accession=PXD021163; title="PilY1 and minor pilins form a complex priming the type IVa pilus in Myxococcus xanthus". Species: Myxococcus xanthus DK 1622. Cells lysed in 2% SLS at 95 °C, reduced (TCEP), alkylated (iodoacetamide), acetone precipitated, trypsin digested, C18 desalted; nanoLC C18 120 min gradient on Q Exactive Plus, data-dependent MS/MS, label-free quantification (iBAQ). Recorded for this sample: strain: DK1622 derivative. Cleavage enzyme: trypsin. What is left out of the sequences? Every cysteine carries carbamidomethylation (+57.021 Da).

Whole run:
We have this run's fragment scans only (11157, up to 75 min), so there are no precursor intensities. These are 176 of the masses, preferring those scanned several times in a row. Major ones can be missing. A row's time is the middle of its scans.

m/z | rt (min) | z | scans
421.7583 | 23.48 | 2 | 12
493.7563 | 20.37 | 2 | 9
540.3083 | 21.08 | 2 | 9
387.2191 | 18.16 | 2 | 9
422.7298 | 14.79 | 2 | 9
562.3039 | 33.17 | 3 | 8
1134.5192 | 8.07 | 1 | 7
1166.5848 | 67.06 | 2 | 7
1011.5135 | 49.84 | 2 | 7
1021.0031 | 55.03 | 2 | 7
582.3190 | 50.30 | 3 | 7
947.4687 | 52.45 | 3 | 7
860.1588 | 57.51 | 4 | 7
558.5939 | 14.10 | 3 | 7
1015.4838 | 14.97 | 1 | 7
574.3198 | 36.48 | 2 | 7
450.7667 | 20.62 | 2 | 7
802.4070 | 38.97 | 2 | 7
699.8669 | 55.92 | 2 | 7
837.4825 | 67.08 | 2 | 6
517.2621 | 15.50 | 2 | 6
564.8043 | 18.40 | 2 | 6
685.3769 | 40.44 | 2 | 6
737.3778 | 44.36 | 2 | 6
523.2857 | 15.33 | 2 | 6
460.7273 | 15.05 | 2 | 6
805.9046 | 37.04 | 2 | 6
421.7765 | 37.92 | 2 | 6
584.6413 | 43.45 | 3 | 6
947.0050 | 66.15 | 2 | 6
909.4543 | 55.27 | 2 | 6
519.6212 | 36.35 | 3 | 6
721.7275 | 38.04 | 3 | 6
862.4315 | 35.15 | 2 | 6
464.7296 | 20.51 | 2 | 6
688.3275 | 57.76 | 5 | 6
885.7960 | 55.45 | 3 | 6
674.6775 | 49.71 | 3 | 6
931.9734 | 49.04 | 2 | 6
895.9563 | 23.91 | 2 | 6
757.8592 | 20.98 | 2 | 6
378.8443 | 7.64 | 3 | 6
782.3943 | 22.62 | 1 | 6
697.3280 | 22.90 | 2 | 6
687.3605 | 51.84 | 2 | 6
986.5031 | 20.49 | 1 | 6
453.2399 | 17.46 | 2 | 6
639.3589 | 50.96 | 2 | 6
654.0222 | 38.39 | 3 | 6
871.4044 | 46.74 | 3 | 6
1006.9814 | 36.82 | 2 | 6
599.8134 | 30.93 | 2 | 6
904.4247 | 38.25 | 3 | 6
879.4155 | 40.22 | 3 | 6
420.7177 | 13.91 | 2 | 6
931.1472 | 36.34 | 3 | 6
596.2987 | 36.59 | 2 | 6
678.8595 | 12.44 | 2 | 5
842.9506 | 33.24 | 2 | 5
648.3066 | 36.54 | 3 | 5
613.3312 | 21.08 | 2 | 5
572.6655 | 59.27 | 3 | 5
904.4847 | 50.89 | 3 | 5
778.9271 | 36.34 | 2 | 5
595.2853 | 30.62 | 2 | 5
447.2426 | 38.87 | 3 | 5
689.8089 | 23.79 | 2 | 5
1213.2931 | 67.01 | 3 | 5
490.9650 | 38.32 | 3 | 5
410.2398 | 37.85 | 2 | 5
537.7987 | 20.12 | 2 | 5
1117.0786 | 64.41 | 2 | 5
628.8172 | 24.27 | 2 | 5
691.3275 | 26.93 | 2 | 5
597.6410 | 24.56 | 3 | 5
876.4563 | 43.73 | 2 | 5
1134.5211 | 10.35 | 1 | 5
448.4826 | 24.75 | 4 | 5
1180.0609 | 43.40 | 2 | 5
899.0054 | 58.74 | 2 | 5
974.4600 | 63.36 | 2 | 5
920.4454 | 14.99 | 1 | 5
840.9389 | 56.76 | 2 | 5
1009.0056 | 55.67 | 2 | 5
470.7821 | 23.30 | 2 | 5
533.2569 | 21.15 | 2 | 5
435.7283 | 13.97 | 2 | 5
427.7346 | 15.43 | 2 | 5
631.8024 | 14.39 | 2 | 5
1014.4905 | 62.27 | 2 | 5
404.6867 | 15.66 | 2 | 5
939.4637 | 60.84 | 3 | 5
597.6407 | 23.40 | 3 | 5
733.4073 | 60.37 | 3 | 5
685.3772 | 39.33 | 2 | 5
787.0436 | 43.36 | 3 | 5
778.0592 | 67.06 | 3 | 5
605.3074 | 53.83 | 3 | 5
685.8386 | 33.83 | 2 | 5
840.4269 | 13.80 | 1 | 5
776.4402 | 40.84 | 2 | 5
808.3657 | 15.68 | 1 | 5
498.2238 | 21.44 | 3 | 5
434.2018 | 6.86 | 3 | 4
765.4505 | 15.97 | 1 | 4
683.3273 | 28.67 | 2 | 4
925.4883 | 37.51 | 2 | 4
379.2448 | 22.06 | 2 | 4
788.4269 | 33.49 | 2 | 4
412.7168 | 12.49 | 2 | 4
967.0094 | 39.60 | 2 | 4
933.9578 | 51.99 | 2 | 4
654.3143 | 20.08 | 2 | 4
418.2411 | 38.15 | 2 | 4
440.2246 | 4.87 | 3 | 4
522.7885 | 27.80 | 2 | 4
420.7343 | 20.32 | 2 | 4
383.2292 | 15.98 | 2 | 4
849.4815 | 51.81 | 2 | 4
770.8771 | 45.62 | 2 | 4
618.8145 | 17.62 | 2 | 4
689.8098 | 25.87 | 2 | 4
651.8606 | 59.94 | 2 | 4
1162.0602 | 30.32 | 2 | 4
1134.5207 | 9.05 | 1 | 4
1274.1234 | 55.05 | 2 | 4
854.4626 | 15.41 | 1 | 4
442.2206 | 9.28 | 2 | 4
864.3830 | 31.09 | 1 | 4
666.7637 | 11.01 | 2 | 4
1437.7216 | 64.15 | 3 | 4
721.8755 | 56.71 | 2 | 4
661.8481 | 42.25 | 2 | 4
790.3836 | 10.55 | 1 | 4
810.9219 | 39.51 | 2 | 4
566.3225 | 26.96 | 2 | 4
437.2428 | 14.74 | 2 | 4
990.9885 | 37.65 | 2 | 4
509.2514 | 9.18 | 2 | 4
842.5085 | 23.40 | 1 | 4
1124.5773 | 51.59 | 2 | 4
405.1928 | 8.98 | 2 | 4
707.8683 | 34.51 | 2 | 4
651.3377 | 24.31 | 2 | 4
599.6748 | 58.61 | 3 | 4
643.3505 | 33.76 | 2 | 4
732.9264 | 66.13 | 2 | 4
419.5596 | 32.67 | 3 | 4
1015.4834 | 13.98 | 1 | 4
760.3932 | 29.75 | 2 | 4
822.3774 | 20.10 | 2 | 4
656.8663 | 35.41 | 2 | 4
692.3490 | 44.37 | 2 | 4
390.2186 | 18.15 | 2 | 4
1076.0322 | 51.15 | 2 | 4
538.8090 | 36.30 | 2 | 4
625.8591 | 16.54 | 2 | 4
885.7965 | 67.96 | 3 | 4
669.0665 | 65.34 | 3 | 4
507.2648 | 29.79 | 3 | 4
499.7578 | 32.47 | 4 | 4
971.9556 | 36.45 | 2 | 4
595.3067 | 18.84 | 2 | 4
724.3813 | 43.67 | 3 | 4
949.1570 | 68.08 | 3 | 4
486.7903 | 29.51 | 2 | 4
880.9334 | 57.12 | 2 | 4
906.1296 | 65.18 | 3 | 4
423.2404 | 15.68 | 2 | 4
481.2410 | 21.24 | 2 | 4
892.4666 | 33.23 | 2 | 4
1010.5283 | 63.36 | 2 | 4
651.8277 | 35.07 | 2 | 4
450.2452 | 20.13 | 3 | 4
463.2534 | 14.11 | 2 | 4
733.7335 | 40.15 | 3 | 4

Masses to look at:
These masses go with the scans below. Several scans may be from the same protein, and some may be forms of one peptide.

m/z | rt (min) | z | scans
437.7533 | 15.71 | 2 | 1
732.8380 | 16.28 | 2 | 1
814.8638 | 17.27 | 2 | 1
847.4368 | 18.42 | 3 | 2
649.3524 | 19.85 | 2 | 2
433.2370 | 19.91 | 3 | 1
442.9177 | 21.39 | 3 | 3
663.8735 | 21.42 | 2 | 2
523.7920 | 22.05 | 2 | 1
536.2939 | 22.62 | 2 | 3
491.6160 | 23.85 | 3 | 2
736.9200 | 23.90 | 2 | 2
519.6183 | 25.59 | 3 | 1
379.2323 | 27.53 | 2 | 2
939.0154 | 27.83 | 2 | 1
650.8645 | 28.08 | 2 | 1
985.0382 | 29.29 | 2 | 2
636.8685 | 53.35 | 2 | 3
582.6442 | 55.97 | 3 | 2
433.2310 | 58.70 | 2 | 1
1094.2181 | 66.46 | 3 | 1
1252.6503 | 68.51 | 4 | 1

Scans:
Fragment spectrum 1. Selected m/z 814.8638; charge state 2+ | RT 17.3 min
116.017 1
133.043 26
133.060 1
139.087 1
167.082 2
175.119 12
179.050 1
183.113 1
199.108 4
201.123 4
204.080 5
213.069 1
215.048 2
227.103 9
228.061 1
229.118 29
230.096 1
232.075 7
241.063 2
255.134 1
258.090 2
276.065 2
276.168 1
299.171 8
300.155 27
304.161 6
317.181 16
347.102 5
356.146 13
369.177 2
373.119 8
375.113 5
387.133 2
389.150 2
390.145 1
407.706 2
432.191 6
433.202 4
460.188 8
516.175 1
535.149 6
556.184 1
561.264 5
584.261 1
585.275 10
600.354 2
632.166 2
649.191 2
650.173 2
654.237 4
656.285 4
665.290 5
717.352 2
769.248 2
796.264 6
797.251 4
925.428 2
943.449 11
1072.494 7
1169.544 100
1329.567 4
Peptide call: LDACPEEPGVQEER
Assignment confidence: 0.99
From: OmpA domain protein (MXAN_5194, Q1D1X6)
Assignments:
116.017 1 ?
133.043 26 C(cam) immonium
133.060 1 ?
139.087 1 ?
167.082 2 ?
175.119 12 y1
179.050 1 ?
183.113 1 ?
199.108 4 internal PE-CO
201.123 4 a2
204.080 5 internal AC-CO
213.069 1 ?
215.048 2 ?
227.103 9 internal PE
228.061 1 ?
229.118 29 b2
230.096 1 internal CP-CO
232.075 7 internal AC
241.063 2 ?
255.134 1 ?
258.090 2 internal CP
276.065 2 ?
276.168 1 ?
299.171 8 ?
300.155 27 b3
304.161 6 y2
317.181 16 ?
347.102 5 internal DAC
356.146 13 internal PEE
369.177 2 ?
373.119 8 ?
375.113 5 ?
387.133 2 internal CPE
389.150 2 ?
390.145 1 ?
407.706 2 y7++
432.191 6 a4
433.202 4 y3
460.188 8 b4
516.175 1 internal CPEE
535.149 6 ?
556.184 1 ?
561.264 5 y4
584.261 1 ?
585.275 10 y10++
600.354 2 ?
632.166 2 ?
649.191 2 ?
650.173 2 ?
654.237 4 ?
656.285 4 y11-H2O++
665.290 5 y11++
717.352 2 y6
769.248 2 ?
796.264 6 ?
797.251 4 ?
925.428 2 ?
943.449 11 y8
1072.494 7 y9
1169.544 100 y10
1329.567 4 y11

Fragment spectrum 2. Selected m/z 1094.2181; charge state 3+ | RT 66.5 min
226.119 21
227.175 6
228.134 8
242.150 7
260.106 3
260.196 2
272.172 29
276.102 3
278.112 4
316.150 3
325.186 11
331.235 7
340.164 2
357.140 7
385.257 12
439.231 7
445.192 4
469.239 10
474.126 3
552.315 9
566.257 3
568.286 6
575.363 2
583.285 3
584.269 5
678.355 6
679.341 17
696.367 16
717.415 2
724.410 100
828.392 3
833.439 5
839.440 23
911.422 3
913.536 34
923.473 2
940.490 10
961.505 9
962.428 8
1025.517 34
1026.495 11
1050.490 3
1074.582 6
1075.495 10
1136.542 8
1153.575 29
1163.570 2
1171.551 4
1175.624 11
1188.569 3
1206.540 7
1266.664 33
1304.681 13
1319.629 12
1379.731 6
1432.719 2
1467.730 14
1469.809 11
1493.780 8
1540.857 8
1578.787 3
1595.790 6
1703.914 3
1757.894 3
Peptide call: GSPQVNLPFPSGDVQTYNIIQWDPNQLPR
Assignment confidence: 0.99
From: Uncharacterized protein (MXAN_5685, Q1D0K0)
Assignments:
226.119 21 internal PQ
227.175 6 internal II
228.134 8 internal QV
242.150 7 internal IQ
260.106 3 ?
260.196 2 ?
272.172 29 y2
276.102 3 ?
278.112 4 internal YN
316.150 3 ?
325.186 11 internal PQV
331.235 7 ?
340.164 2 internal PNQ
357.140 7 internal PSGD
385.257 12 y3
439.231 7 internal PQVN
445.192 4 ?
469.239 10 b5
474.126 3 ?
552.315 9 internal PQVNL
566.257 3 b6-NH3
568.286 6 y9-H2O++
575.363 2 ?
583.285 3 b6
584.269 5 internal PSGDVQ
678.355 6 b7-H2O
679.341 17 b7-NH3
696.367 16 b7
717.415 2 ?
724.410 100 y6
828.392 3 ?
833.439 5 ?
839.440 23 y7
911.422 3 ?
913.536 34 ?
923.473 2 b9-NH3
940.490 10 b9
961.505 9 ?
962.428 8 ?
1025.517 34 y8
1026.495 11 ?
1050.490 3 ?
1074.582 6 ?
1075.495 10 ?
1136.542 8 y9-NH3
1153.575 29 y9
1163.570 2 ?
1171.551 4 ?
1175.624 11 ?
1188.569 3 ?
1206.540 7 ?
1266.664 33 y10
1304.681 13 ?
1319.629 12 ?
1379.731 6 y11
1432.719 2 ?
1467.730 14 ?
1469.809 11 ?
1493.780 8 y12
1540.857 8 ?
1578.787 3 ?
1595.790 6 ?
1703.914 3 ?
1757.894 3 y14
Looks chimeric with: SDLEM(ox)QYETLQEELMALK [z=2] - 260.20 y2 | 316.15 b3 | 331.24 y3 | 445.19 b4 | 575.36 y5 | 833.44 y7 | 961.51 y8 | 1074.58 y9 | 1304.68 y11 | 1595.79 y13

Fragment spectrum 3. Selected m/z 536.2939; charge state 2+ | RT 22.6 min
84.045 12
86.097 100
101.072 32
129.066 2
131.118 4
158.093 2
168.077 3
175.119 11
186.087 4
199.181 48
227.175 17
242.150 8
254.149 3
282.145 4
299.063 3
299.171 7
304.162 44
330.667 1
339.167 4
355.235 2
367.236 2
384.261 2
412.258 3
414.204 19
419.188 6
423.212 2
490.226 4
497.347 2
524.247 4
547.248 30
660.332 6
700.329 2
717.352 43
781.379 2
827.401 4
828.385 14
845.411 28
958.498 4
Peptide call: ILQGLGADER
Assignment confidence: 0.99
From: Efflux transporter, RND family, MFP subunit (MXAN_2968, Q1D846)
Assignments:
84.045 12 E-H2O immonium
86.097 100 L/I immonium
101.072 32 Q immonium
129.066 2 internal GA
131.118 4 ?
158.093 2 y1-NH3
168.077 3 ?
175.119 11 y1
186.087 4 internal QG
199.181 48 a2
227.175 17 b2
242.150 8 internal LQ
254.149 3 ?
282.145 4 ?
299.063 3 ?
299.171 7 internal LQG
304.162 44 y2
330.667 1 y6++
339.167 4 ?
355.235 2 b3
367.236 2 ?
384.261 2 a4
412.258 3 b4
414.204 19 y8-H2O++
419.188 6 y3
423.212 2 y8++
490.226 4 y4
497.347 2 ?
524.247 4 ?
547.248 30 y5
660.332 6 y6
700.329 2 y7-NH3
717.352 43 y7
781.379 2 ?
827.401 4 y8-H2O
828.385 14 y8-NH3
845.411 28 y8
958.498 4 y9

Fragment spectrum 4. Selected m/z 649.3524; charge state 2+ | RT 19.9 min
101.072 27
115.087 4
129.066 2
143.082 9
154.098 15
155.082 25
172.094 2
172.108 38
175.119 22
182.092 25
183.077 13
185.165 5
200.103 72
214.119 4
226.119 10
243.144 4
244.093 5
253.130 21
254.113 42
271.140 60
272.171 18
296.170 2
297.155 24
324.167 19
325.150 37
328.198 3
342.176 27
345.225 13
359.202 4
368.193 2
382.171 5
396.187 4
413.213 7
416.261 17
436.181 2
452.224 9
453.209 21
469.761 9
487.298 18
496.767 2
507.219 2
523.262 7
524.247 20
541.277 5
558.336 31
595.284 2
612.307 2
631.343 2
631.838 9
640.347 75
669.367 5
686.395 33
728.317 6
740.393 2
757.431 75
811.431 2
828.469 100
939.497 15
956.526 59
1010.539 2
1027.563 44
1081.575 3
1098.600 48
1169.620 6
Peptide call: QAAAQAAQAAAGLR
Assignment confidence: 0.99
From: Efflux transporter, RND family, MFP subunit (MXAN_2968, Q1D846)
Assignments:
101.072 27 a1
115.087 4 internal AA-CO
129.066 2 internal AG
143.082 9 internal AA
154.098 15 ?
155.082 25 ?
172.094 2 ?
172.108 38 a2
175.119 22 y1
182.092 25 b2-H2O
183.077 13 b2-NH3
185.165 5 ?
200.103 72 b2
214.119 4 internal AAA
226.119 10 ?
243.144 4 a3
244.093 5 ?
253.130 21 b3-H2O
254.113 42 b3-NH3
271.140 60 b3
272.171 18 ?
296.170 2 ?
297.155 24 ?
324.167 19 b4-H2O
325.150 37 b4-NH3
328.198 3 y3-NH3
342.176 27 b4
345.225 13 y3
359.202 4 ?
368.193 2 ?
382.171 5 ?
396.187 4 ?
413.213 7 ?
416.261 17 y4
436.181 2 ?
452.224 9 b5-H2O
453.209 21 b5-NH3
469.761 9 ?
487.298 18 y5
496.767 2 ?
507.219 2 ?
523.262 7 b6-H2O
524.247 20 b6-NH3
541.277 5 b6
558.336 31 y6
595.284 2 b7-NH3
612.307 2 b7
631.343 2 ?
631.838 9 ?
640.347 75 p-H2O++
669.367 5 y7-NH3
686.395 33 y7
728.317 6 ?
740.393 2 ?
757.431 75 y8
811.431 2 ?
828.469 100 y9
939.497 15 y10-NH3
956.526 59 y10
1010.539 2 y11-NH3
1027.563 44 y11
1081.575 3 y12-NH3
1098.600 48 y12
1169.620 6 ?

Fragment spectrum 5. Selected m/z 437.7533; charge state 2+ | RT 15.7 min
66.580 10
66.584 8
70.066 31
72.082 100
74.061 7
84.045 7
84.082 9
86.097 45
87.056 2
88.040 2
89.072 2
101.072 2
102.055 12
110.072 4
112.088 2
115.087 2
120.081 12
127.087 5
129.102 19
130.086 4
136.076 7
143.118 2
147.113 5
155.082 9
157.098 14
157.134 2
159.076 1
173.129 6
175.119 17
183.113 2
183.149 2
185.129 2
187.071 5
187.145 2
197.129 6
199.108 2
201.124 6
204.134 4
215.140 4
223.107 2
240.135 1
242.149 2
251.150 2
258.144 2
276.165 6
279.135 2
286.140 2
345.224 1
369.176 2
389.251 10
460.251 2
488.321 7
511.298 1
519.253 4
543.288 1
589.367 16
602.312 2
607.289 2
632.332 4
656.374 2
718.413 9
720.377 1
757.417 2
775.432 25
Peptide call: VGETVLTR
Assignment confidence: 0.99
From: Lipoprotein (MXAN_6721, Q1CXN5)
Assignments:
66.580 10 ?
66.584 8 ?
70.066 31 ?
72.082 100 V immonium
74.061 7 T immonium
84.045 7 E-H2O immonium
84.082 9 ?
86.097 45 L/I immonium
87.056 2 ?
88.040 2 ?
89.072 2 ?
101.072 2 ?
102.055 12 E immonium
110.072 4 ?
112.088 2 R-NH3 immonium
115.087 2 ?
120.081 12 ?
127.087 5 ?
129.102 19 a2
130.086 4 ?
136.076 7 ?
143.118 2 ?
147.113 5 ?
155.082 9 ?
157.098 14 b2
157.134 2 ?
159.076 1 internal GE-CO
173.129 6 internal TV-CO
175.119 17 y1
183.113 2 internal TV-H2O
183.149 2 ?
185.129 2 ?
187.071 5 internal GE
187.145 2 internal LT-CO
197.129 6 internal LT-H2O
199.108 2 ?
201.124 6 internal TV
204.134 4 ?
215.140 4 internal LT
223.107 2 ?
240.135 1 ?
242.149 2 ?
251.150 2 ?
258.144 2 a3
276.165 6 y2
279.135 2 ?
286.140 2 b3
345.224 1 ?
369.176 2 b4-H2O
389.251 10 y3
460.251 2 ?
488.321 7 y4
511.298 1 ?
519.253 4 ?
543.288 1 ?
589.367 16 y5
602.312 2 ?
607.289 2 ?
632.332 4 ?
656.374 2 ?
718.413 9 y6
720.377 1 ?
757.417 2 y7-H2O
775.432 25 y7

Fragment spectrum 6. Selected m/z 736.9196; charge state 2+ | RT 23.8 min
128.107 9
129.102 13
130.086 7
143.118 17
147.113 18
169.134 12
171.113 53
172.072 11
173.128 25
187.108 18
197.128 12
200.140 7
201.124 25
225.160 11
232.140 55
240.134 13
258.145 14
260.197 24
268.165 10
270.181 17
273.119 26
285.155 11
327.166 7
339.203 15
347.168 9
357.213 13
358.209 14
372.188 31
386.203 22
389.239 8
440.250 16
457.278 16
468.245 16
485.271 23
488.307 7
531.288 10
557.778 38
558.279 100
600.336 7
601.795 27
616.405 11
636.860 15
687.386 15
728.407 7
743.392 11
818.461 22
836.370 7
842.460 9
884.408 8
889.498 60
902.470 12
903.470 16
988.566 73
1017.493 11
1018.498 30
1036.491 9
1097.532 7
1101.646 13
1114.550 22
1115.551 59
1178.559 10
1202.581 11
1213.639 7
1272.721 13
Peptide call: VTGNIVASDKVELK
Assignment confidence: 0.99
From: Bactofilin BacO (bacO, Q1D3H1)
Assignments:
128.107 9 ?
129.102 13 y1-H2O
130.086 7 y1-NH3
143.118 17 ?
147.113 18 y1
169.134 12 ?
171.113 53 ?
172.072 11 ?
173.128 25 a2
187.108 18 ?
197.128 12 ?
200.140 7 ?
201.124 25 b2
225.160 11 ?
232.140 55 ?
240.134 13 b3-H2O
258.145 14 b3
260.197 24 y2
268.165 10 ?
270.181 17 ?
273.119 26 internal TGN
285.155 11 internal GNI
327.166 7 ?
339.203 15 internal KVE-H2O
347.168 9 ?
357.213 13 internal KVE
358.209 14 ?
372.188 31 b4
386.203 22 internal TGNI
389.239 8 y3
440.250 16 ?
457.278 16 a5
468.245 16 b5-NH3
485.271 23 b5
488.307 7 y4
531.288 10 ?
557.778 38 ?
558.279 100 ?
600.336 7 ?
601.795 27 ?
616.405 11 y5
636.860 15 y12++
687.386 15 y13++
728.407 7 p-NH3++
743.392 11 ?
818.461 22 y7
836.370 7 ?
842.460 9 ?
884.408 8 ?
889.498 60 y8
902.470 12 ?
903.470 16 ?
988.566 73 y9
1017.493 11 ?
1018.498 30 ?
1036.491 9 ?
1097.532 7 ?
1101.646 13 y10
1114.550 22 ?
1115.551 59 ?
1178.559 10 ?
1202.581 11 ?
1213.639 7 b12
1272.721 13 y12
Looks chimeric with: VPVAASITATSEDGR [z=2] - 197.13 b2 | 232.14 y2 | 347.17 y3 | 836.37 y8 | 1036.49 y10 | 1178.56 y12

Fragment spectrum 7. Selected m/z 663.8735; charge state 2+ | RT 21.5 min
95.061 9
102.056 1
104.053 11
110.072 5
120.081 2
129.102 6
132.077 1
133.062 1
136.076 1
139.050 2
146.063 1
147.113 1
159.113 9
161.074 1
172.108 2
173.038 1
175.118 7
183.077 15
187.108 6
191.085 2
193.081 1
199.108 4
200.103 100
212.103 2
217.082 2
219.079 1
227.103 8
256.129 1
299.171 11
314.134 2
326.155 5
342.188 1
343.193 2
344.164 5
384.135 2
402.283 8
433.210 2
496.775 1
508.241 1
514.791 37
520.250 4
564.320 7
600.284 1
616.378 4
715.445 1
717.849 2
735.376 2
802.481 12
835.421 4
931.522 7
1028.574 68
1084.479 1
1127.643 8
Peptide call: AQVPESVVDKVR
Assignment confidence: 0.99
From: Efflux transporter, RND family, MFP subunit (MXAN_2968, Q1D846)
Assignments:
95.061 9 ?
102.056 1 E immonium
104.053 11 ?
110.072 5 ?
120.081 2 ?
129.102 6 ?
132.077 1 ?
133.062 1 ?
136.076 1 ?
139.050 2 ?
146.063 1 ?
147.113 1 ?
159.113 9 internal SV-CO
161.074 1 ?
172.108 2 a2
173.038 1 ?
175.118 7 y1
183.077 15 b2-NH3
187.108 6 internal SV
191.085 2 ?
193.081 1 ?
199.108 4 internal PE-CO
200.103 100 b2
212.103 2 ?
217.082 2 internal ES
219.079 1 ?
227.103 8 internal PE
256.129 1 ?
299.171 11 b3
314.134 2 internal PES
326.155 5 ?
342.188 1 ?
343.193 2 ?
344.164 5 ?
384.135 2 ?
402.283 8 y3
433.210 2 ?
496.775 1 ?
508.241 1 b5-NH3
514.791 37 y9++
520.250 4 ?
564.320 7 y10++
600.284 1 ?
616.378 4 y5
715.445 1 y6
717.849 2 ?
735.376 2 ?
802.481 12 y7
835.421 4 ?
931.522 7 y8
1028.574 68 y9
1084.479 1 ?
1127.643 8 y10

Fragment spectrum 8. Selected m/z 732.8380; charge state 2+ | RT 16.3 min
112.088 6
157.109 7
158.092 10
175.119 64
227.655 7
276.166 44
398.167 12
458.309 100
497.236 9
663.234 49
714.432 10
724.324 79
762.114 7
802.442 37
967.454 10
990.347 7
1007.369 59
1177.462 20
Peptide call: RCACDASADGLIR
Assignment confidence: 0.90
From: Uncharacterized protein (MXAN_5685, Q1D0K0)
Assignments:
112.088 6 R-NH3 immonium
157.109 7 y1-H2O
158.092 10 y1-NH3
175.119 64 y1
227.655 7 ?
276.166 44 ?
398.167 12 ?
458.309 100 y4
497.236 9 ?
663.234 49 b5
714.432 10 ?
724.324 79 p-NH3++
762.114 7 ?
802.442 37 y8
967.454 10 ?
990.347 7 b9-NH3
1007.369 59 b9
1177.462 20 b11

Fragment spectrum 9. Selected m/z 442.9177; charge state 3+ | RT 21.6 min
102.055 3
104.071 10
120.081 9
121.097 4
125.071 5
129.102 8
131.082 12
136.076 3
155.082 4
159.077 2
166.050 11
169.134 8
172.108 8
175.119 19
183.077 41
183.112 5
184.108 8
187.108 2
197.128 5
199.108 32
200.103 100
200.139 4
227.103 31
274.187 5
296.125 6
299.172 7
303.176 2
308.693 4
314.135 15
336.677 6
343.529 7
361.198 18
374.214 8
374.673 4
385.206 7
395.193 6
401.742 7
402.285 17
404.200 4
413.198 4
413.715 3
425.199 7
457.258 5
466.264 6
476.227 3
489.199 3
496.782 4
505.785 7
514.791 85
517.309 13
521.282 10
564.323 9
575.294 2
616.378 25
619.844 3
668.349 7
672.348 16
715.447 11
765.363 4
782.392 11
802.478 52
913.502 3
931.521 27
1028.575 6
Same neutral mass as scan 7, in a different charge state and at about the same time. Recurring here: that scan's y3, y5, y6, y7, y8, y9, y9++ and y10++.
Peptide call: AQVPESVVDKVR
Assignment confidence: 0.99
From: Efflux transporter, RND family, MFP subunit (MXAN_2968, Q1D846)
Assignments:
102.055 3 E immonium
104.071 10 ?
120.081 9 ?
121.097 4 ?
125.071 5 ?
129.102 8 ?
131.082 12 ?
136.076 3 ?
155.082 4 ?
159.077 2 ?
166.050 11 ?
169.134 8 internal VP-CO
172.108 8 a2
175.119 19 y1
183.077 41 b2-NH3
183.112 5 ?
184.108 8 ?
187.108 2 internal SV
197.128 5 internal VP
199.108 32 internal PE-CO
200.103 100 b2
200.139 4 ?
227.103 31 internal PE
274.187 5 y2
296.125 6 internal PES-H2O
299.172 7 b3
303.176 2 ?
308.693 4 y5++
314.135 15 internal PES
336.677 6 ?
343.529 7 y9+++
361.198 18 ?
374.214 8 ?
374.673 4 ?
385.206 7 ?
395.193 6 ?
401.742 7 y7++
402.285 17 y3
404.200 4 ?
413.198 4 ?
413.715 3 ?
425.199 7 ?
457.258 5 y8-H2O++
466.264 6 y8++
476.227 3 ?
489.199 3 ?
496.782 4 ?
505.785 7 y9-H2O++
514.791 85 y9++
517.309 13 y4
521.282 10 ?
564.323 9 y10++
575.294 2 ?
616.378 25 y5
619.844 3 y11-NH3++
668.349 7 ?
672.348 16 ?
715.447 11 y6
765.363 4 ?
782.392 11 ?
802.478 52 y7
913.502 3 y8-H2O
931.521 27 y8
1028.575 6 y9

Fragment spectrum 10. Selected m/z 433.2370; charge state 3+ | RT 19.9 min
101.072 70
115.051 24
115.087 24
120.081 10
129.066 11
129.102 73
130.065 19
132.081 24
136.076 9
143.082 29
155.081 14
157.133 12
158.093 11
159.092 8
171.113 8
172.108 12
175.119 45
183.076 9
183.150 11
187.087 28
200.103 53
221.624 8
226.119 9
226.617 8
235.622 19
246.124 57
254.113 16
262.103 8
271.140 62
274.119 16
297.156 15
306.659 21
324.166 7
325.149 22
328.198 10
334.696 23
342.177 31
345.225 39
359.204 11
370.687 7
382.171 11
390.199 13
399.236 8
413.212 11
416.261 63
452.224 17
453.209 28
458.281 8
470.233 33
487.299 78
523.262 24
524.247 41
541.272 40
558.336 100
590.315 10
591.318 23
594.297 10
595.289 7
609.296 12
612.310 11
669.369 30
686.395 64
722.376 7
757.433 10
The same neutral mass as scan 4, at another charge and at about the same time. Shared peaks include scan 4's b7, y1, y3, y4, y5, y6, y7 and y8.
Peptide call: QAAAQAAQAAAGLR
Assignment confidence: 0.99
From: Efflux transporter, RND family, MFP subunit (MXAN_2968, Q1D846)
Assignments:
101.072 70 a1
115.051 24 ?
115.087 24 internal AA-CO
120.081 10 ?
129.066 11 internal AG
129.102 73 ?
130.065 19 ?
132.081 24 ?
136.076 9 ?
143.082 29 internal AA
155.081 14 ?
157.133 12 ?
158.093 11 y1-NH3
159.092 8 ?
171.113 8 internal GL
172.108 12 a2
175.119 45 y1
183.076 9 b2-NH3
183.150 11 ?
187.087 28 ?
200.103 53 b2
221.624 8 ?
226.119 9 ?
226.617 8 ?
235.622 19 ?
246.124 57 ?
254.113 16 b3-NH3
262.103 8 ?
271.140 62 b3
274.119 16 ?
297.156 15 ?
306.659 21 ?
324.166 7 b4-H2O
325.149 22 b4-NH3
328.198 10 y3-NH3
334.696 23 ?
342.177 31 b4
345.225 39 y3
359.204 11 ?
370.687 7 ?
382.171 11 ?
390.199 13 ?
399.236 8 y4-NH3
413.212 11 ?
416.261 63 y4
452.224 17 b5-H2O
453.209 28 b5-NH3
458.281 8 ?
470.233 33 b5
487.299 78 y5
523.262 24 b6-H2O
524.247 41 b6-NH3
541.272 40 b6
558.336 100 y6
590.315 10 ?
591.318 23 ?
594.297 10 b7-H2O
595.289 7 b7-NH3
609.296 12 ?
612.310 11 b7
669.369 30 y7-NH3
686.395 64 y7
722.376 7 ?
757.433 10 y8

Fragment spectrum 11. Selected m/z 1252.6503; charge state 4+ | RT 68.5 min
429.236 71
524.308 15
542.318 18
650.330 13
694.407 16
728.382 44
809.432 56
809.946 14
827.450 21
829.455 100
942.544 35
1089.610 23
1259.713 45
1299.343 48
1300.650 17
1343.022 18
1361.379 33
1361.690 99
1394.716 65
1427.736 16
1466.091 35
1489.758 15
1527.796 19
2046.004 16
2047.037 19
Peptide call: unidentified

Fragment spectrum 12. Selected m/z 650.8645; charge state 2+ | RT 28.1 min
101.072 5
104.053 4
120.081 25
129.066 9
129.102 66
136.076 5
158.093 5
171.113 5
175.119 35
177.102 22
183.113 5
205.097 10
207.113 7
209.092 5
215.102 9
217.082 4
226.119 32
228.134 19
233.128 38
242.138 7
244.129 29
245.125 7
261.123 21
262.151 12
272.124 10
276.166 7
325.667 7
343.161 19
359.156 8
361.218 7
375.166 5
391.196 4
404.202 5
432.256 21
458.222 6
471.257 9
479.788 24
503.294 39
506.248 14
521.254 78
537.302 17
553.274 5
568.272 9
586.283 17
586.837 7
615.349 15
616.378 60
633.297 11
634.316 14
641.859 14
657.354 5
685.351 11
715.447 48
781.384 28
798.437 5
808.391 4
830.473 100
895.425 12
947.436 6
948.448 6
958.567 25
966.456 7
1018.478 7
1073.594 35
Peptide call: AGVDKDVLAAVSR
Assignment confidence: 0.99
From: Uncharacterized protein (MXAN_5685, Q1D0K0)
Assignments:
101.072 5 a2
104.053 4 ?
120.081 25 ?
129.066 9 b2
129.102 66 ?
136.076 5 ?
158.093 5 y1-NH3
171.113 5 internal AV
175.119 35 y1
177.102 22 ?
183.113 5 ?
205.097 10 ?
207.113 7 ?
209.092 5 ?
215.102 9 internal VD
217.082 4 ?
226.119 32 ?
228.134 19 b3
233.128 38 ?
242.138 7 ?
244.129 29 internal DK
245.125 7 y2-NH3
261.123 21 ?
262.151 12 y2
272.124 10 internal GVD
276.166 7 ?
325.667 7 ?
343.161 19 b4
359.156 8 internal DKD
361.218 7 y3
375.166 5 ?
391.196 4 ?
404.202 5 ?
432.256 21 y4
458.222 6 internal VDKD
471.257 9 b5
479.788 24 y9++
503.294 39 y5
506.248 14 ?
521.254 78 ?
537.302 17 y10++
553.274 5 ?
568.272 9 b6-H2O
586.283 17 b6
586.837 7 y11++
615.349 15 y12++
616.378 60 y6
633.297 11 ?
634.316 14 ?
641.859 14 p-H2O++
657.354 5 a7
685.351 11 b7
715.447 48 y7
781.384 28 ?
798.437 5 b8
808.391 4 ?
830.473 100 y8
895.425 12 ?
947.436 6 ?
948.448 6 ?
958.567 25 y9
966.456 7 ?
1018.478 7 ?
1073.594 35 y10

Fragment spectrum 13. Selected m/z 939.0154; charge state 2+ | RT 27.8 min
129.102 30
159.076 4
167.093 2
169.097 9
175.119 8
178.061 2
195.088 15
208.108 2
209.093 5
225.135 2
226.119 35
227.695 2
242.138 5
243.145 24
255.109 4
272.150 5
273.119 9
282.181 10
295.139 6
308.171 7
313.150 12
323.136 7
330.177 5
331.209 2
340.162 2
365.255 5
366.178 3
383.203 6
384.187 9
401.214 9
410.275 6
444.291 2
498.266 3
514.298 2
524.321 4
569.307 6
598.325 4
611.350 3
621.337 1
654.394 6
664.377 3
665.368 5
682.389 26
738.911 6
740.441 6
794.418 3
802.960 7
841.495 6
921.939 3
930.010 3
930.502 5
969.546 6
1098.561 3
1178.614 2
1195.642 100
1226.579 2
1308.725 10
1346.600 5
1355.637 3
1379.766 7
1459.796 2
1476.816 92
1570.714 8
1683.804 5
Peptide call: ASNKPALPEQTGPAALGVR
Assignment confidence: 0.99
From: Efflux transporter, RND family, MFP subunit (MXAN_2968, Q1D846)
Assignments:
129.102 30 ?
159.076 4 b2
167.093 2 ?
169.097 9 internal PA
175.119 8 y1
178.061 2 ?
195.088 15 ?
208.108 2 ?
209.093 5 ?
225.135 2 ?
226.119 35 internal GPA
227.695 2 ?
242.138 5 ?
243.145 24 internal NK
255.109 4 b3-H2O
272.150 5 ?
273.119 9 b3
282.181 10 internal PAL
295.139 6 ?
308.171 7 ?
313.150 12 ?
323.136 7 ?
330.177 5 internal SNK
331.209 2 y3
340.162 2 ?
365.255 5 ?
366.178 3 ?
383.203 6 b4-H2O
384.187 9 b4-NH3
401.214 9 b4
410.275 6 internal KPAL
444.291 2 y4
498.266 3 b5
514.298 2 ?
524.321 4 ?
569.307 6 b6
598.325 4 y12++
611.350 3 ?
621.337 1 ?
654.394 6 a7
664.377 3 b7-H2O
665.368 5 b7-NH3
682.389 26 b7
738.911 6 y15++
740.441 6 y8
794.418 3 ?
802.960 7 y16++
841.495 6 y9
921.939 3 ?
930.010 3 p-H2O++
930.502 5 p-NH3++
969.546 6 y10
1098.561 3 ?
1178.614 2 y12-NH3
1195.642 100 y12
1226.579 2 ?
1308.725 10 y13
1346.600 5 ?
1355.637 3 ?
1379.766 7 y14
1459.796 2 y15-NH3
1476.816 92 y15
1570.714 8 ?
1683.804 5 ?

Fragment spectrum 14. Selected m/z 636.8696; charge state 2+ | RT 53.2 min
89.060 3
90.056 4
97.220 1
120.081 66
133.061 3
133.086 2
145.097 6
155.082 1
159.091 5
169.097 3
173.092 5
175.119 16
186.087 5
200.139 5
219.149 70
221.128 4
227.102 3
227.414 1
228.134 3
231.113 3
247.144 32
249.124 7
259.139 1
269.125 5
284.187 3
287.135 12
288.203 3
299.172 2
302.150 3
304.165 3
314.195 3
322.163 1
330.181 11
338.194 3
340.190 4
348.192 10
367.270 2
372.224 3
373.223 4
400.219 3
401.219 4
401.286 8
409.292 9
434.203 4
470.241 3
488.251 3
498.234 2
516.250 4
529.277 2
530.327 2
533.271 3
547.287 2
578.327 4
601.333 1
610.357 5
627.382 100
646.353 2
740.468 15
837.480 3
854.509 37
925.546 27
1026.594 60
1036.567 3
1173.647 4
Peptide call: VFTANIPELLR
Assignment confidence: 0.99
From: Uncharacterized protein (MXAN_5685, Q1D0K0)
Assignments:
89.060 3 ?
90.056 4 ?
97.220 1 ?
120.081 66 F immonium
133.061 3 ?
133.086 2 ?
145.097 6 internal TA-CO
155.082 1 internal TA-H2O
159.091 5 ?
169.097 3 ?
173.092 5 internal TA
175.119 16 y1
186.087 5 internal AN
200.139 5 internal NI-CO
219.149 70 a2
221.128 4 internal FT-CO
227.102 3 internal PE
227.414 1 ?
228.134 3 internal NI
231.113 3 internal FT-H2O
247.144 32 b2
249.124 7 internal FT
259.139 1 ?
269.125 5 internal TAN-H2O
284.187 3 ?
287.135 12 internal TAN
288.203 3 y2
299.172 2 internal ANI
302.150 3 ?
304.165 3 ?
314.195 3 y5++
322.163 1 ?
330.181 11 b3-H2O
338.194 3 ?
340.190 4 ?
348.192 10 b3
367.270 2 ?
372.224 3 ?
373.223 4 ?
400.219 3 internal TANI
401.219 4 b4-H2O
401.286 8 y3
409.292 9 ?
434.203 4 internal FTAN
470.241 3 ?
488.251 3 ?
498.234 2 ?
516.250 4 b5-NH3
529.277 2 ?
530.327 2 y4
533.271 3 b5
547.287 2 ?
578.327 4 y10-H2O++
601.333 1 ?
610.357 5 y5-NH3
627.382 100 y5
646.353 2 b6
740.468 15 y6
837.480 3 y7-NH3
854.509 37 y7
925.546 27 y8
1026.594 60 y9
1036.567 3 ?
1173.647 4 ?

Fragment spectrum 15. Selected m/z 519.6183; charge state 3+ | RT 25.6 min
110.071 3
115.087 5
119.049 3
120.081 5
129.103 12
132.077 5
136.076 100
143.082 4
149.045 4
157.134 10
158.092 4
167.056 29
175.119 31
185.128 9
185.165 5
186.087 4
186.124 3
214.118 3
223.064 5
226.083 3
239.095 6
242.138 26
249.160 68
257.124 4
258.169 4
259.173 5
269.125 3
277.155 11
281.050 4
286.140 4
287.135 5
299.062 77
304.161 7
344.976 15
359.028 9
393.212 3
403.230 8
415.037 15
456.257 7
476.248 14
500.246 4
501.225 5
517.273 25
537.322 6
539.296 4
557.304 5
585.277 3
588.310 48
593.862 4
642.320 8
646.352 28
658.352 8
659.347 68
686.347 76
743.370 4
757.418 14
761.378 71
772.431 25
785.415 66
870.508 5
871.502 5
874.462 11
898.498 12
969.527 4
Peptide call: IRADTEVLAANVER
Assignment confidence: 0.99
From: OmpA domain protein (MXAN_5194, Q1D1X6)
Assignments:
110.071 3 ?
115.087 5 ?
119.049 3 ?
120.081 5 ?
129.103 12 ?
132.077 5 ?
136.076 100 ?
143.082 4 ?
149.045 4 ?
157.134 10 ?
158.092 4 y1-NH3
167.056 29 ?
175.119 31 y1
185.128 9 ?
185.165 5 ?
186.087 4 ?
186.124 3 ?
214.118 3 ?
223.064 5 ?
226.083 3 ?
239.095 6 ?
242.138 26 ?
249.160 68 ?
257.124 4 internal AAN
258.169 4 ?
259.173 5 ?
269.125 3 ?
277.155 11 ?
281.050 4 ?
286.140 4 ?
287.135 5 y2-NH3
299.062 77 ?
304.161 7 y2
344.976 15 ?
359.028 9 ?
393.212 3 b7++
403.230 8 y3
415.037 15 ?
456.257 7 b4
476.248 14 ?
500.246 4 y4-NH3
501.225 5 ?
517.273 25 y4
537.322 6 ?
539.296 4 b5-H2O
557.304 5 b5
585.277 3 ?
588.310 48 y5
593.862 4 ?
642.320 8 y6-NH3
646.352 28 ?
658.352 8 a6
659.347 68 y6
686.347 76 b6
743.370 4 ?
757.418 14 a7
761.378 71 ?
772.431 25 y7
785.415 66 b7
870.508 5 a8
871.502 5 y8
874.462 11 ?
898.498 12 b8
969.527 4 b9

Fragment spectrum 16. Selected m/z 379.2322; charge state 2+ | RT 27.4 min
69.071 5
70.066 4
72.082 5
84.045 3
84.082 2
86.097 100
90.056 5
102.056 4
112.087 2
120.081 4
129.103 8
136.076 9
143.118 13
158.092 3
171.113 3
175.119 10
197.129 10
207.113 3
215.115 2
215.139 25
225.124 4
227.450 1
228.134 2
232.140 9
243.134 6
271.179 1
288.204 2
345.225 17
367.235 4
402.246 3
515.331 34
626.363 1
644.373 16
Peptide call: ELGIIGR
Assignment confidence: 0.30
Competing matches: LEGLGIR (0.20); LGELLGR (0.10)
More than one peptide fits the precursor and some of the fragments.
Assignments (first sequence):
69.071 5 ?
70.066 4 ?
72.082 5 ?
84.045 3 E-H2O immonium
84.082 2 ?
86.097 100 L/I immonium
90.056 5 ?
102.056 4 a1
112.087 2 R-NH3 immonium
120.081 4 ?
129.103 8 ?
136.076 9 ?
143.118 13 internal LG-CO
158.092 3 y1-NH3
171.113 3 internal LG
175.119 10 y1
197.129 10 ?
207.113 3 ?
215.115 2 y2-NH3
215.139 25 a2
225.124 4 b2-H2O
227.450 1 ?
228.134 2 ?
232.140 9 y2
243.134 6 b2
271.179 1 ?
288.204 2 ?
345.225 17 y3
367.235 4 ?
402.246 3 ?
515.331 34 y5
626.363 1 ?
644.373 16 ?

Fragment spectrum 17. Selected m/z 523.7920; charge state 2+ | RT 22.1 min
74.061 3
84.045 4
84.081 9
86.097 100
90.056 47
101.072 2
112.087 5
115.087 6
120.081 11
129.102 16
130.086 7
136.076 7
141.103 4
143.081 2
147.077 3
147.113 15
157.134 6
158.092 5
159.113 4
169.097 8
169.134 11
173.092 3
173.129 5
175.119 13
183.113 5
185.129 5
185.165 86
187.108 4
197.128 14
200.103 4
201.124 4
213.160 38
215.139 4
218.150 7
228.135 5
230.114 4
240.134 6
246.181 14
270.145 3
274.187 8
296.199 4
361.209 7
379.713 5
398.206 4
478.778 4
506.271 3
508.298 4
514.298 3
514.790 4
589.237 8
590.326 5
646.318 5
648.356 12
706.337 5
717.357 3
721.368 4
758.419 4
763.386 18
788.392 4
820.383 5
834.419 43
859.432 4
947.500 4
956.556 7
Peptide call: VLADSSLDVK
Assignment confidence: 0.99
From: Efflux transporter, RND family, MFP subunit (MXAN_2968, Q1D846)
Assignments:
74.061 3 ?
84.045 4 ?
84.081 9 K-NH3 immonium
86.097 100 L/I immonium
90.056 47 ?
101.072 2 ?
112.087 5 ?
115.087 6 ?
120.081 11 ?
129.102 16 y1-H2O
130.086 7 y1-NH3
136.076 7 ?
141.103 4 ?
143.081 2 ?
147.077 3 ?
147.113 15 y1
157.134 6 internal LA-CO
158.092 5 ?
159.113 4 ?
169.097 8 ?
169.134 11 ?
173.092 3 ?
173.129 5 internal SL-CO
175.119 13 ?
183.113 5 internal SL-H2O
185.129 5 internal LA
185.165 86 a2
187.108 4 ?
197.128 14 ?
200.103 4 ?
201.124 4 internal SL
213.160 38 b2
215.139 4 ?
218.150 7 ?
228.135 5 ?
230.114 4 ?
240.134 6 ?
246.181 14 y2
270.145 3 ?
274.187 8 ?
296.199 4 ?
361.209 7 y3
379.713 5 ?
398.206 4 ?
478.778 4 ?
506.271 3 ?
508.298 4 ?
514.298 3 ?
514.790 4 ?
589.237 8 ?
590.326 5 ?
646.318 5 ?
648.356 12 y6
706.337 5 ?
717.357 3 ?
721.368 4 ?
758.419 4 ?
763.386 18 y7
788.392 4 ?
820.383 5 ?
834.419 43 y8
859.432 4 ?
947.500 4 y9
956.556 7 ?

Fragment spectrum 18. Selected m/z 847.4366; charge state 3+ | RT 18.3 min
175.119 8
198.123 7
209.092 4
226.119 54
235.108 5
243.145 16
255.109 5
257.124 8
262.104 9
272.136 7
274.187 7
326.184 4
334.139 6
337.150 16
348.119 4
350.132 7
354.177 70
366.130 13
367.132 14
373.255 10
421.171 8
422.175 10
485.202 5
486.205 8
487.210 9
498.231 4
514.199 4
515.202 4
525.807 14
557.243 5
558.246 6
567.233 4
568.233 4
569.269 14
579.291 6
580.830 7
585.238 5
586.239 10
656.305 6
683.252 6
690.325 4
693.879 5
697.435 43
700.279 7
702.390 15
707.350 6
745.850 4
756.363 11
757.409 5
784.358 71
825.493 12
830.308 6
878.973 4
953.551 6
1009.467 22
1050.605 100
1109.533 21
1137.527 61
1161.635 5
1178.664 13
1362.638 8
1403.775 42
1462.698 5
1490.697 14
Peptide call: DRPEASQPQQPQQPQQPQVVVR
Assignment confidence: 0.99
From: OmpA domain protein (MXAN_5194, Q1D1X6)
Assignments:
175.119 8 y1
198.123 7 internal QP-CO
209.092 4 ?
226.119 54 internal QP
235.108 5 ?
243.145 16 ?
255.109 5 b2-NH3
257.124 8 internal QQ
262.104 9 ?
272.136 7 b2
274.187 7 y2
326.184 4 ?
334.139 6 ?
337.150 16 ?
348.119 4 ?
350.132 7 ?
354.177 70 internal QPQ
366.130 13 ?
367.132 14 ?
373.255 10 y3
421.171 8 ?
422.175 10 ?
485.202 5 ?
486.205 8 ?
487.210 9 ?
498.231 4 b4
514.199 4 ?
515.202 4 ?
525.807 14 y9++
557.243 5 ?
558.246 6 ?
567.233 4 ?
568.233 4 ?
569.269 14 b5
579.291 6 internal PQQPQ
580.830 7 ?
585.238 5 ?
586.239 10 ?
656.305 6 b6
683.252 6 ?
690.325 4 ?
693.879 5 y12-NH3++
697.435 43 y6
700.279 7 ?
702.390 15 y12++
707.350 6 internal PQQPQQ
745.850 4 b13++
756.363 11 a7
757.409 5 ?
784.358 71 b7
825.493 12 y7
830.308 6 ?
878.973 4 y15++
953.551 6 y8
1009.467 22 b9
1050.605 100 y9
1109.533 21 a10
1137.527 61 b10
1161.635 5 y10-NH3
1178.664 13 y10
1362.638 8 b12
1403.775 42 y12
1462.698 5 a13
1490.697 14 b13

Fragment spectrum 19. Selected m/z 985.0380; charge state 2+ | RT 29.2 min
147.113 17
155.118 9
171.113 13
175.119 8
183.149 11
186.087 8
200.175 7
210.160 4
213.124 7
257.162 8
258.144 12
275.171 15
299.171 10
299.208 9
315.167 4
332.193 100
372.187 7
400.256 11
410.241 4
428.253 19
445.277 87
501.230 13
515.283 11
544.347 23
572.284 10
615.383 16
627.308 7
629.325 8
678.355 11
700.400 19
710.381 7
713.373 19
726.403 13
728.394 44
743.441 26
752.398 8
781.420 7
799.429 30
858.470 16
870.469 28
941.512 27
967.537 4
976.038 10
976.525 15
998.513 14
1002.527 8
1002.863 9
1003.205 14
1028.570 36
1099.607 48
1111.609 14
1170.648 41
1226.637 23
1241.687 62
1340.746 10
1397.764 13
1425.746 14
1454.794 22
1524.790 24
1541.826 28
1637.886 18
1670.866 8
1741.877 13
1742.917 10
Peptide call: KVAESGGVAAAGLDQAVIGQK
Assignment confidence: 0.99
From: Efflux transporter, RND family, MFP subunit (MXAN_2968, Q1D846)
Assignments:
147.113 17 y1
155.118 9 ?
171.113 13 internal VA
175.119 8 ?
183.149 11 ?
186.087 8 internal GQ
200.175 7 a2
210.160 4 b2-H2O
213.124 7 ?
257.162 8 y2-H2O
258.144 12 y2-NH3
275.171 15 y2
299.171 10 internal QAV
299.208 9 b3
315.167 4 y3-NH3
332.193 100 y3
372.187 7 ?
400.256 11 a4
410.241 4 b4-H2O
428.253 19 b4
445.277 87 y4
501.230 13 ?
515.283 11 b5
544.347 23 y5
572.284 10 ?
615.383 16 y6
627.308 7 ?
629.325 8 b7
678.355 11 ?
700.400 19 a8
710.381 7 b8-H2O
713.373 19 b16++
726.403 13 ?
728.394 44 b8
743.441 26 y7
752.398 8 ?
781.420 7 b9-H2O
799.429 30 b9
858.470 16 y8
870.469 28 b10
941.512 27 b11
967.537 4 ?
976.038 10 p-H2O++
976.525 15 p-NH3++
998.513 14 ?
1002.527 8 ?
1002.863 9 ?
1003.205 14 ?
1028.570 36 y10
1099.607 48 y11
1111.609 14 b13
1170.648 41 y12
1226.637 23 b14
1241.687 62 y13
1340.746 10 y14
1397.764 13 y15
1425.746 14 b16
1454.794 22 y16
1524.790 24 b17
1541.826 28 y17
1637.886 18 b18
1670.866 8 y18
1741.877 13 ?
1742.917 10 ?

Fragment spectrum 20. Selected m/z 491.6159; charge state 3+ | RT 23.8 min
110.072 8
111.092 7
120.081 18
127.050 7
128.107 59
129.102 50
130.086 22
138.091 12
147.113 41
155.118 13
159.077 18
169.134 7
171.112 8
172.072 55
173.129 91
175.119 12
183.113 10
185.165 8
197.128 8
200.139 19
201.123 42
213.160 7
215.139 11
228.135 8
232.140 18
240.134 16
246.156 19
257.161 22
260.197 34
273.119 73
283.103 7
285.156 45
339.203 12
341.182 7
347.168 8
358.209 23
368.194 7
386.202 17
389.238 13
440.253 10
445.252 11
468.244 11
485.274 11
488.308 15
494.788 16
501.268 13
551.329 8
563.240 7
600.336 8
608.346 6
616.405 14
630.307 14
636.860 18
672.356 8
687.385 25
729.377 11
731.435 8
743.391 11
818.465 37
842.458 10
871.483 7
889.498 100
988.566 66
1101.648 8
The same neutral mass as scan 6, in a different charge state and at about the same time. The peaks in common include scan 6's y4, y5, y7, y8, y9, y10, y12++ and y13++.
Peptide call: VTGNIVASDKVELK
Assignment confidence: 0.99
From: Bactofilin BacO (bacO, Q1D3H1)
Assignments:
110.072 8 ?
111.092 7 ?
120.081 18 ?
127.050 7 ?
128.107 59 ?
129.102 50 y1-H2O
130.086 22 y1-NH3
138.091 12 ?
147.113 41 y1
155.118 13 ?
159.077 18 internal TG
169.134 7 ?
171.112 8 internal VA
172.072 55 internal GN
173.129 91 a2
175.119 12 ?
183.113 10 b2-H2O
185.165 8 internal IV-CO
197.128 8 ?
200.139 19 internal NI-CO
201.123 42 b2
213.160 7 internal IV
215.139 11 ?
228.135 8 internal NI
232.140 18 ?
240.134 16 b3-H2O
246.156 19 ?
257.161 22 ?
260.197 34 y2
273.119 73 internal TGN
283.103 7 ?
285.156 45 internal GNI
339.203 12 ?
341.182 7 ?
347.168 8 ?
358.209 23 ?
368.194 7 ?
386.202 17 internal TGNI
389.238 13 y3
440.253 10 ?
445.252 11 y8++
468.244 11 b5-NH3
485.274 11 b5
488.308 15 y4
494.788 16 y9++
501.268 13 ?
551.329 8 y10++
563.240 7 ?
600.336 8 ?
608.346 6 y11++
616.405 14 y5
630.307 14 ?
636.860 18 y12++
672.356 8 ?
687.385 25 y13++
729.377 11 ?
731.435 8 y6
743.391 11 ?
818.465 37 y7
842.458 10 ?
871.483 7 y8-H2O
889.498 100 y8
988.566 66 y9
1101.648 8 y10

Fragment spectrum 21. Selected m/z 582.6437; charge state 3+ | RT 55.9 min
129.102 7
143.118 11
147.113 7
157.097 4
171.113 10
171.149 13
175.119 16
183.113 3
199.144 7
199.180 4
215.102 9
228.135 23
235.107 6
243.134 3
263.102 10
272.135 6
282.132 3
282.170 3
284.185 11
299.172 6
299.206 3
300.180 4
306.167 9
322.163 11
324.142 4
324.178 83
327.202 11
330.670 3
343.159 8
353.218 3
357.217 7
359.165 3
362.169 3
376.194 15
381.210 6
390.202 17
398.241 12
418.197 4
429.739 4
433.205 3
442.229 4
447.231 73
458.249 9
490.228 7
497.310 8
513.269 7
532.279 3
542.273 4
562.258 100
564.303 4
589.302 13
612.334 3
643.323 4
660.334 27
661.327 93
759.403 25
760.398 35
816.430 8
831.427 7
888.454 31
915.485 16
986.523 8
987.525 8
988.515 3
Peptide call: FDVQVAVVGAVVDASNR
Assignment confidence: 0.99
From: Efflux transporter, RND family, MFP subunit (MXAN_2968, Q1D846)
Assignments:
129.102 7 internal VG-CO
143.118 11 internal VA-CO
147.113 7 ?
157.097 4 internal VG
171.113 10 internal VA
171.149 13 internal VV-CO
175.119 16 y1
183.113 3 ?
199.144 7 internal VV
199.180 4 ?
215.102 9 internal DV
228.135 23 internal VQ
235.107 6 a2
243.134 3 ?
263.102 10 b2
272.135 6 y2-NH3
282.132 3 ?
282.170 3 ?
284.185 11 ?
299.172 6 internal QVA
299.206 3 ?
300.180 4 ?
306.167 9 ?
322.163 11 y6-H2O++
324.142 4 ?
324.178 83 ?
327.202 11 internal VQV
330.670 3 ?
343.159 8 internal DVQ
353.218 3 ?
357.217 7 ?
359.165 3 y3-NH3
362.169 3 b3
376.194 15 y3
381.210 6 ?
390.202 17 ?
398.241 12 internal VQVA
418.197 4 ?
429.739 4 ?
433.205 3 ?
442.229 4 internal DVQV
447.231 73 y4
458.249 9 ?
490.228 7 b4
497.310 8 ?
513.269 7 ?
532.279 3 ?
542.273 4 ?
562.258 100 y5
564.303 4 ?
589.302 13 b5
612.334 3 ?
643.323 4 y6-H2O
660.334 27 b6
661.327 93 y6
759.403 25 b7
760.398 35 y7
816.430 8 ?
831.427 7 y8
888.454 31 y9
915.485 16 b9
986.523 8 b10
987.525 8 y10
988.515 3 ?

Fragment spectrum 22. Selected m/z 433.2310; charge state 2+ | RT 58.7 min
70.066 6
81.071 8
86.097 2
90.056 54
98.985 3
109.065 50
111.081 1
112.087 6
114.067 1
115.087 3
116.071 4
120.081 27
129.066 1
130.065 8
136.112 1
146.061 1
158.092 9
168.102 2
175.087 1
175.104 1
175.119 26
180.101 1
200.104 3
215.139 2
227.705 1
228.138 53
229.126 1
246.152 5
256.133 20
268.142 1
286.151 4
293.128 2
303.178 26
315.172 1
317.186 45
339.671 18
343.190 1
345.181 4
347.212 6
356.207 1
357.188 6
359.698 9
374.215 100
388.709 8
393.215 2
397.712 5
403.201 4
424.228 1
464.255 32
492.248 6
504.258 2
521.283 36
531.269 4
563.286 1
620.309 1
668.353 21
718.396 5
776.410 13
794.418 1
Peptide call: QYVTAGAR
Assignment confidence: 0.85
Competing matches: QRMFGAR (0.10)
More than one peptide fits the precursor and some of the fragments.
From: FHA domain-containing protein (HNV28_01590, A0A7Y4IE86)
Assignments (first sequence):
70.066 6 ?
81.071 8 ?
86.097 2 ?
90.056 54 ?
98.985 3 ?
109.065 50 ?
111.081 1 ?
112.087 6 R-NH3 immonium
114.067 1 ?
115.087 3 ?
116.071 4 ?
120.081 27 ?
129.066 1 ?
130.065 8 ?
136.112 1 ?
146.061 1 ?
158.092 9 y1-NH3
168.102 2 ?
175.087 1 ?
175.104 1 ?
175.119 26 y1
180.101 1 ?
200.104 3 internal AGA
215.139 2 ?
227.705 1 ?
228.138 53 ?
229.126 1 y2-NH3
246.152 5 y2
256.133 20 ?
268.142 1 ?
286.151 4 y3-NH3
293.128 2 ?
303.178 26 y3
315.172 1 ?
317.186 45 ?
339.671 18 ?
343.190 1 ?
345.181 4 ?
347.212 6 ?
356.207 1 y4-H2O
357.188 6 y4-NH3
359.698 9 ?
374.215 100 y4
388.709 8 ?
393.215 2 ?
397.712 5 ?
403.201 4 ?
424.228 1 p-H2O++
464.255 32 ?
492.248 6 b4
504.258 2 ?
521.283 36 ?
531.269 4 ?
563.286 1 b5
620.309 1 b6
668.353 21 ?
718.396 5 ?
776.410 13 ?
794.418 1 ?

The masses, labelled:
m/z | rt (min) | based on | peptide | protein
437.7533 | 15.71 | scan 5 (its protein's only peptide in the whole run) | VGETVLTR | Lipoprotein (Q1CXN5) (rests on one peptide)
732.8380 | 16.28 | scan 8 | RCACDASADGLIR | Uncharacterized protein (Q1D0K0)
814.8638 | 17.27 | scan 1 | LDACPEEPGVQEER | OmpA domain protein (Q1D1X6)
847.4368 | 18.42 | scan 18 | DRPEASQPQQPQQPQQPQVVVR | OmpA domain protein (Q1D1X6)
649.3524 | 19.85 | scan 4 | QAAAQAAQAAAGLR | Efflux transporter, RND family, MFP subunit (Q1D846)
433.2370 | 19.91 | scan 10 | QAAAQAAQAAAGLR | Efflux transporter, RND family, MFP subunit (Q1D846)
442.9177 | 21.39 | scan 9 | AQVPESVVDKVR | Efflux transporter, RND family, MFP subunit (Q1D846)
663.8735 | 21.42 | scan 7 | AQVPESVVDKVR | Efflux transporter, RND family, MFP subunit (Q1D846)
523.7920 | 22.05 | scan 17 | VLADSSLDVK | Efflux transporter, RND family, MFP subunit (Q1D846)
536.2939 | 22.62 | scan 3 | ILQGLGADER | Efflux transporter, RND family, MFP subunit (Q1D846)
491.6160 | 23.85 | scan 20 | VTGNIVASDKVELK | bacO
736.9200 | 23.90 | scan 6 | VTGNIVASDKVELK | bacO
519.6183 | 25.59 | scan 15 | IRADTEVLAANVER | OmpA domain protein (Q1D1X6)
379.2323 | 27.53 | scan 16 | ELGIIGR (only a guess) | -
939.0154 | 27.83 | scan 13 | ASNKPALPEQTGPAALGVR | Efflux transporter, RND family, MFP subunit (Q1D846)
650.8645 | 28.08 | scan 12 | AGVDKDVLAAVSR | Uncharacterized protein (Q1D0K0)
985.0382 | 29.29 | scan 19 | KVAESGGVAAAGLDQAVIGQK | Efflux transporter, RND family, MFP subunit (Q1D846)
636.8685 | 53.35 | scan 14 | VFTANIPELLR | Uncharacterized protein (Q1D0K0)
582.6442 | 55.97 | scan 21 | FDVQVAVVGAVVDASNR | Efflux transporter, RND family, MFP subunit (Q1D846)
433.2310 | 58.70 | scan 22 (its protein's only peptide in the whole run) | QYVTAGAR | FHA domain-containing protein (A0A7Y4IE86) (rests on one peptide)
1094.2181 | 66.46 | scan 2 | GSPQVNLPFPSGDVQTYNIIQWDPNQLPR | Uncharacterized protein (Q1D0K0)
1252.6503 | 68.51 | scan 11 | unknown | -

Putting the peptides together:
- Scans 1, 15 and 18: 3 peptides of OmpA domain protein (MXAN_5194, Q1D1X6). These scans cover residues 31-44, 110-131 and 335-348 of its 476 residues.
- Scans 2, 8, 12 and 14: 4 peptides of Uncharacterized protein (MXAN_5685, Q1D0K0). These scans cover residues 25-53, 89-101, 105-117 and 158-168 of its 275 residues.
- Scans 3, 4, 7, 9, 10, 13, 17, 19 and 21: 7 peptides of Efflux transporter, RND family, MFP subunit (MXAN_2968, Q1D846). These scans cover residues 30-48, 138-172, 223-234, 250-266 and 345-364 of its 373 residues.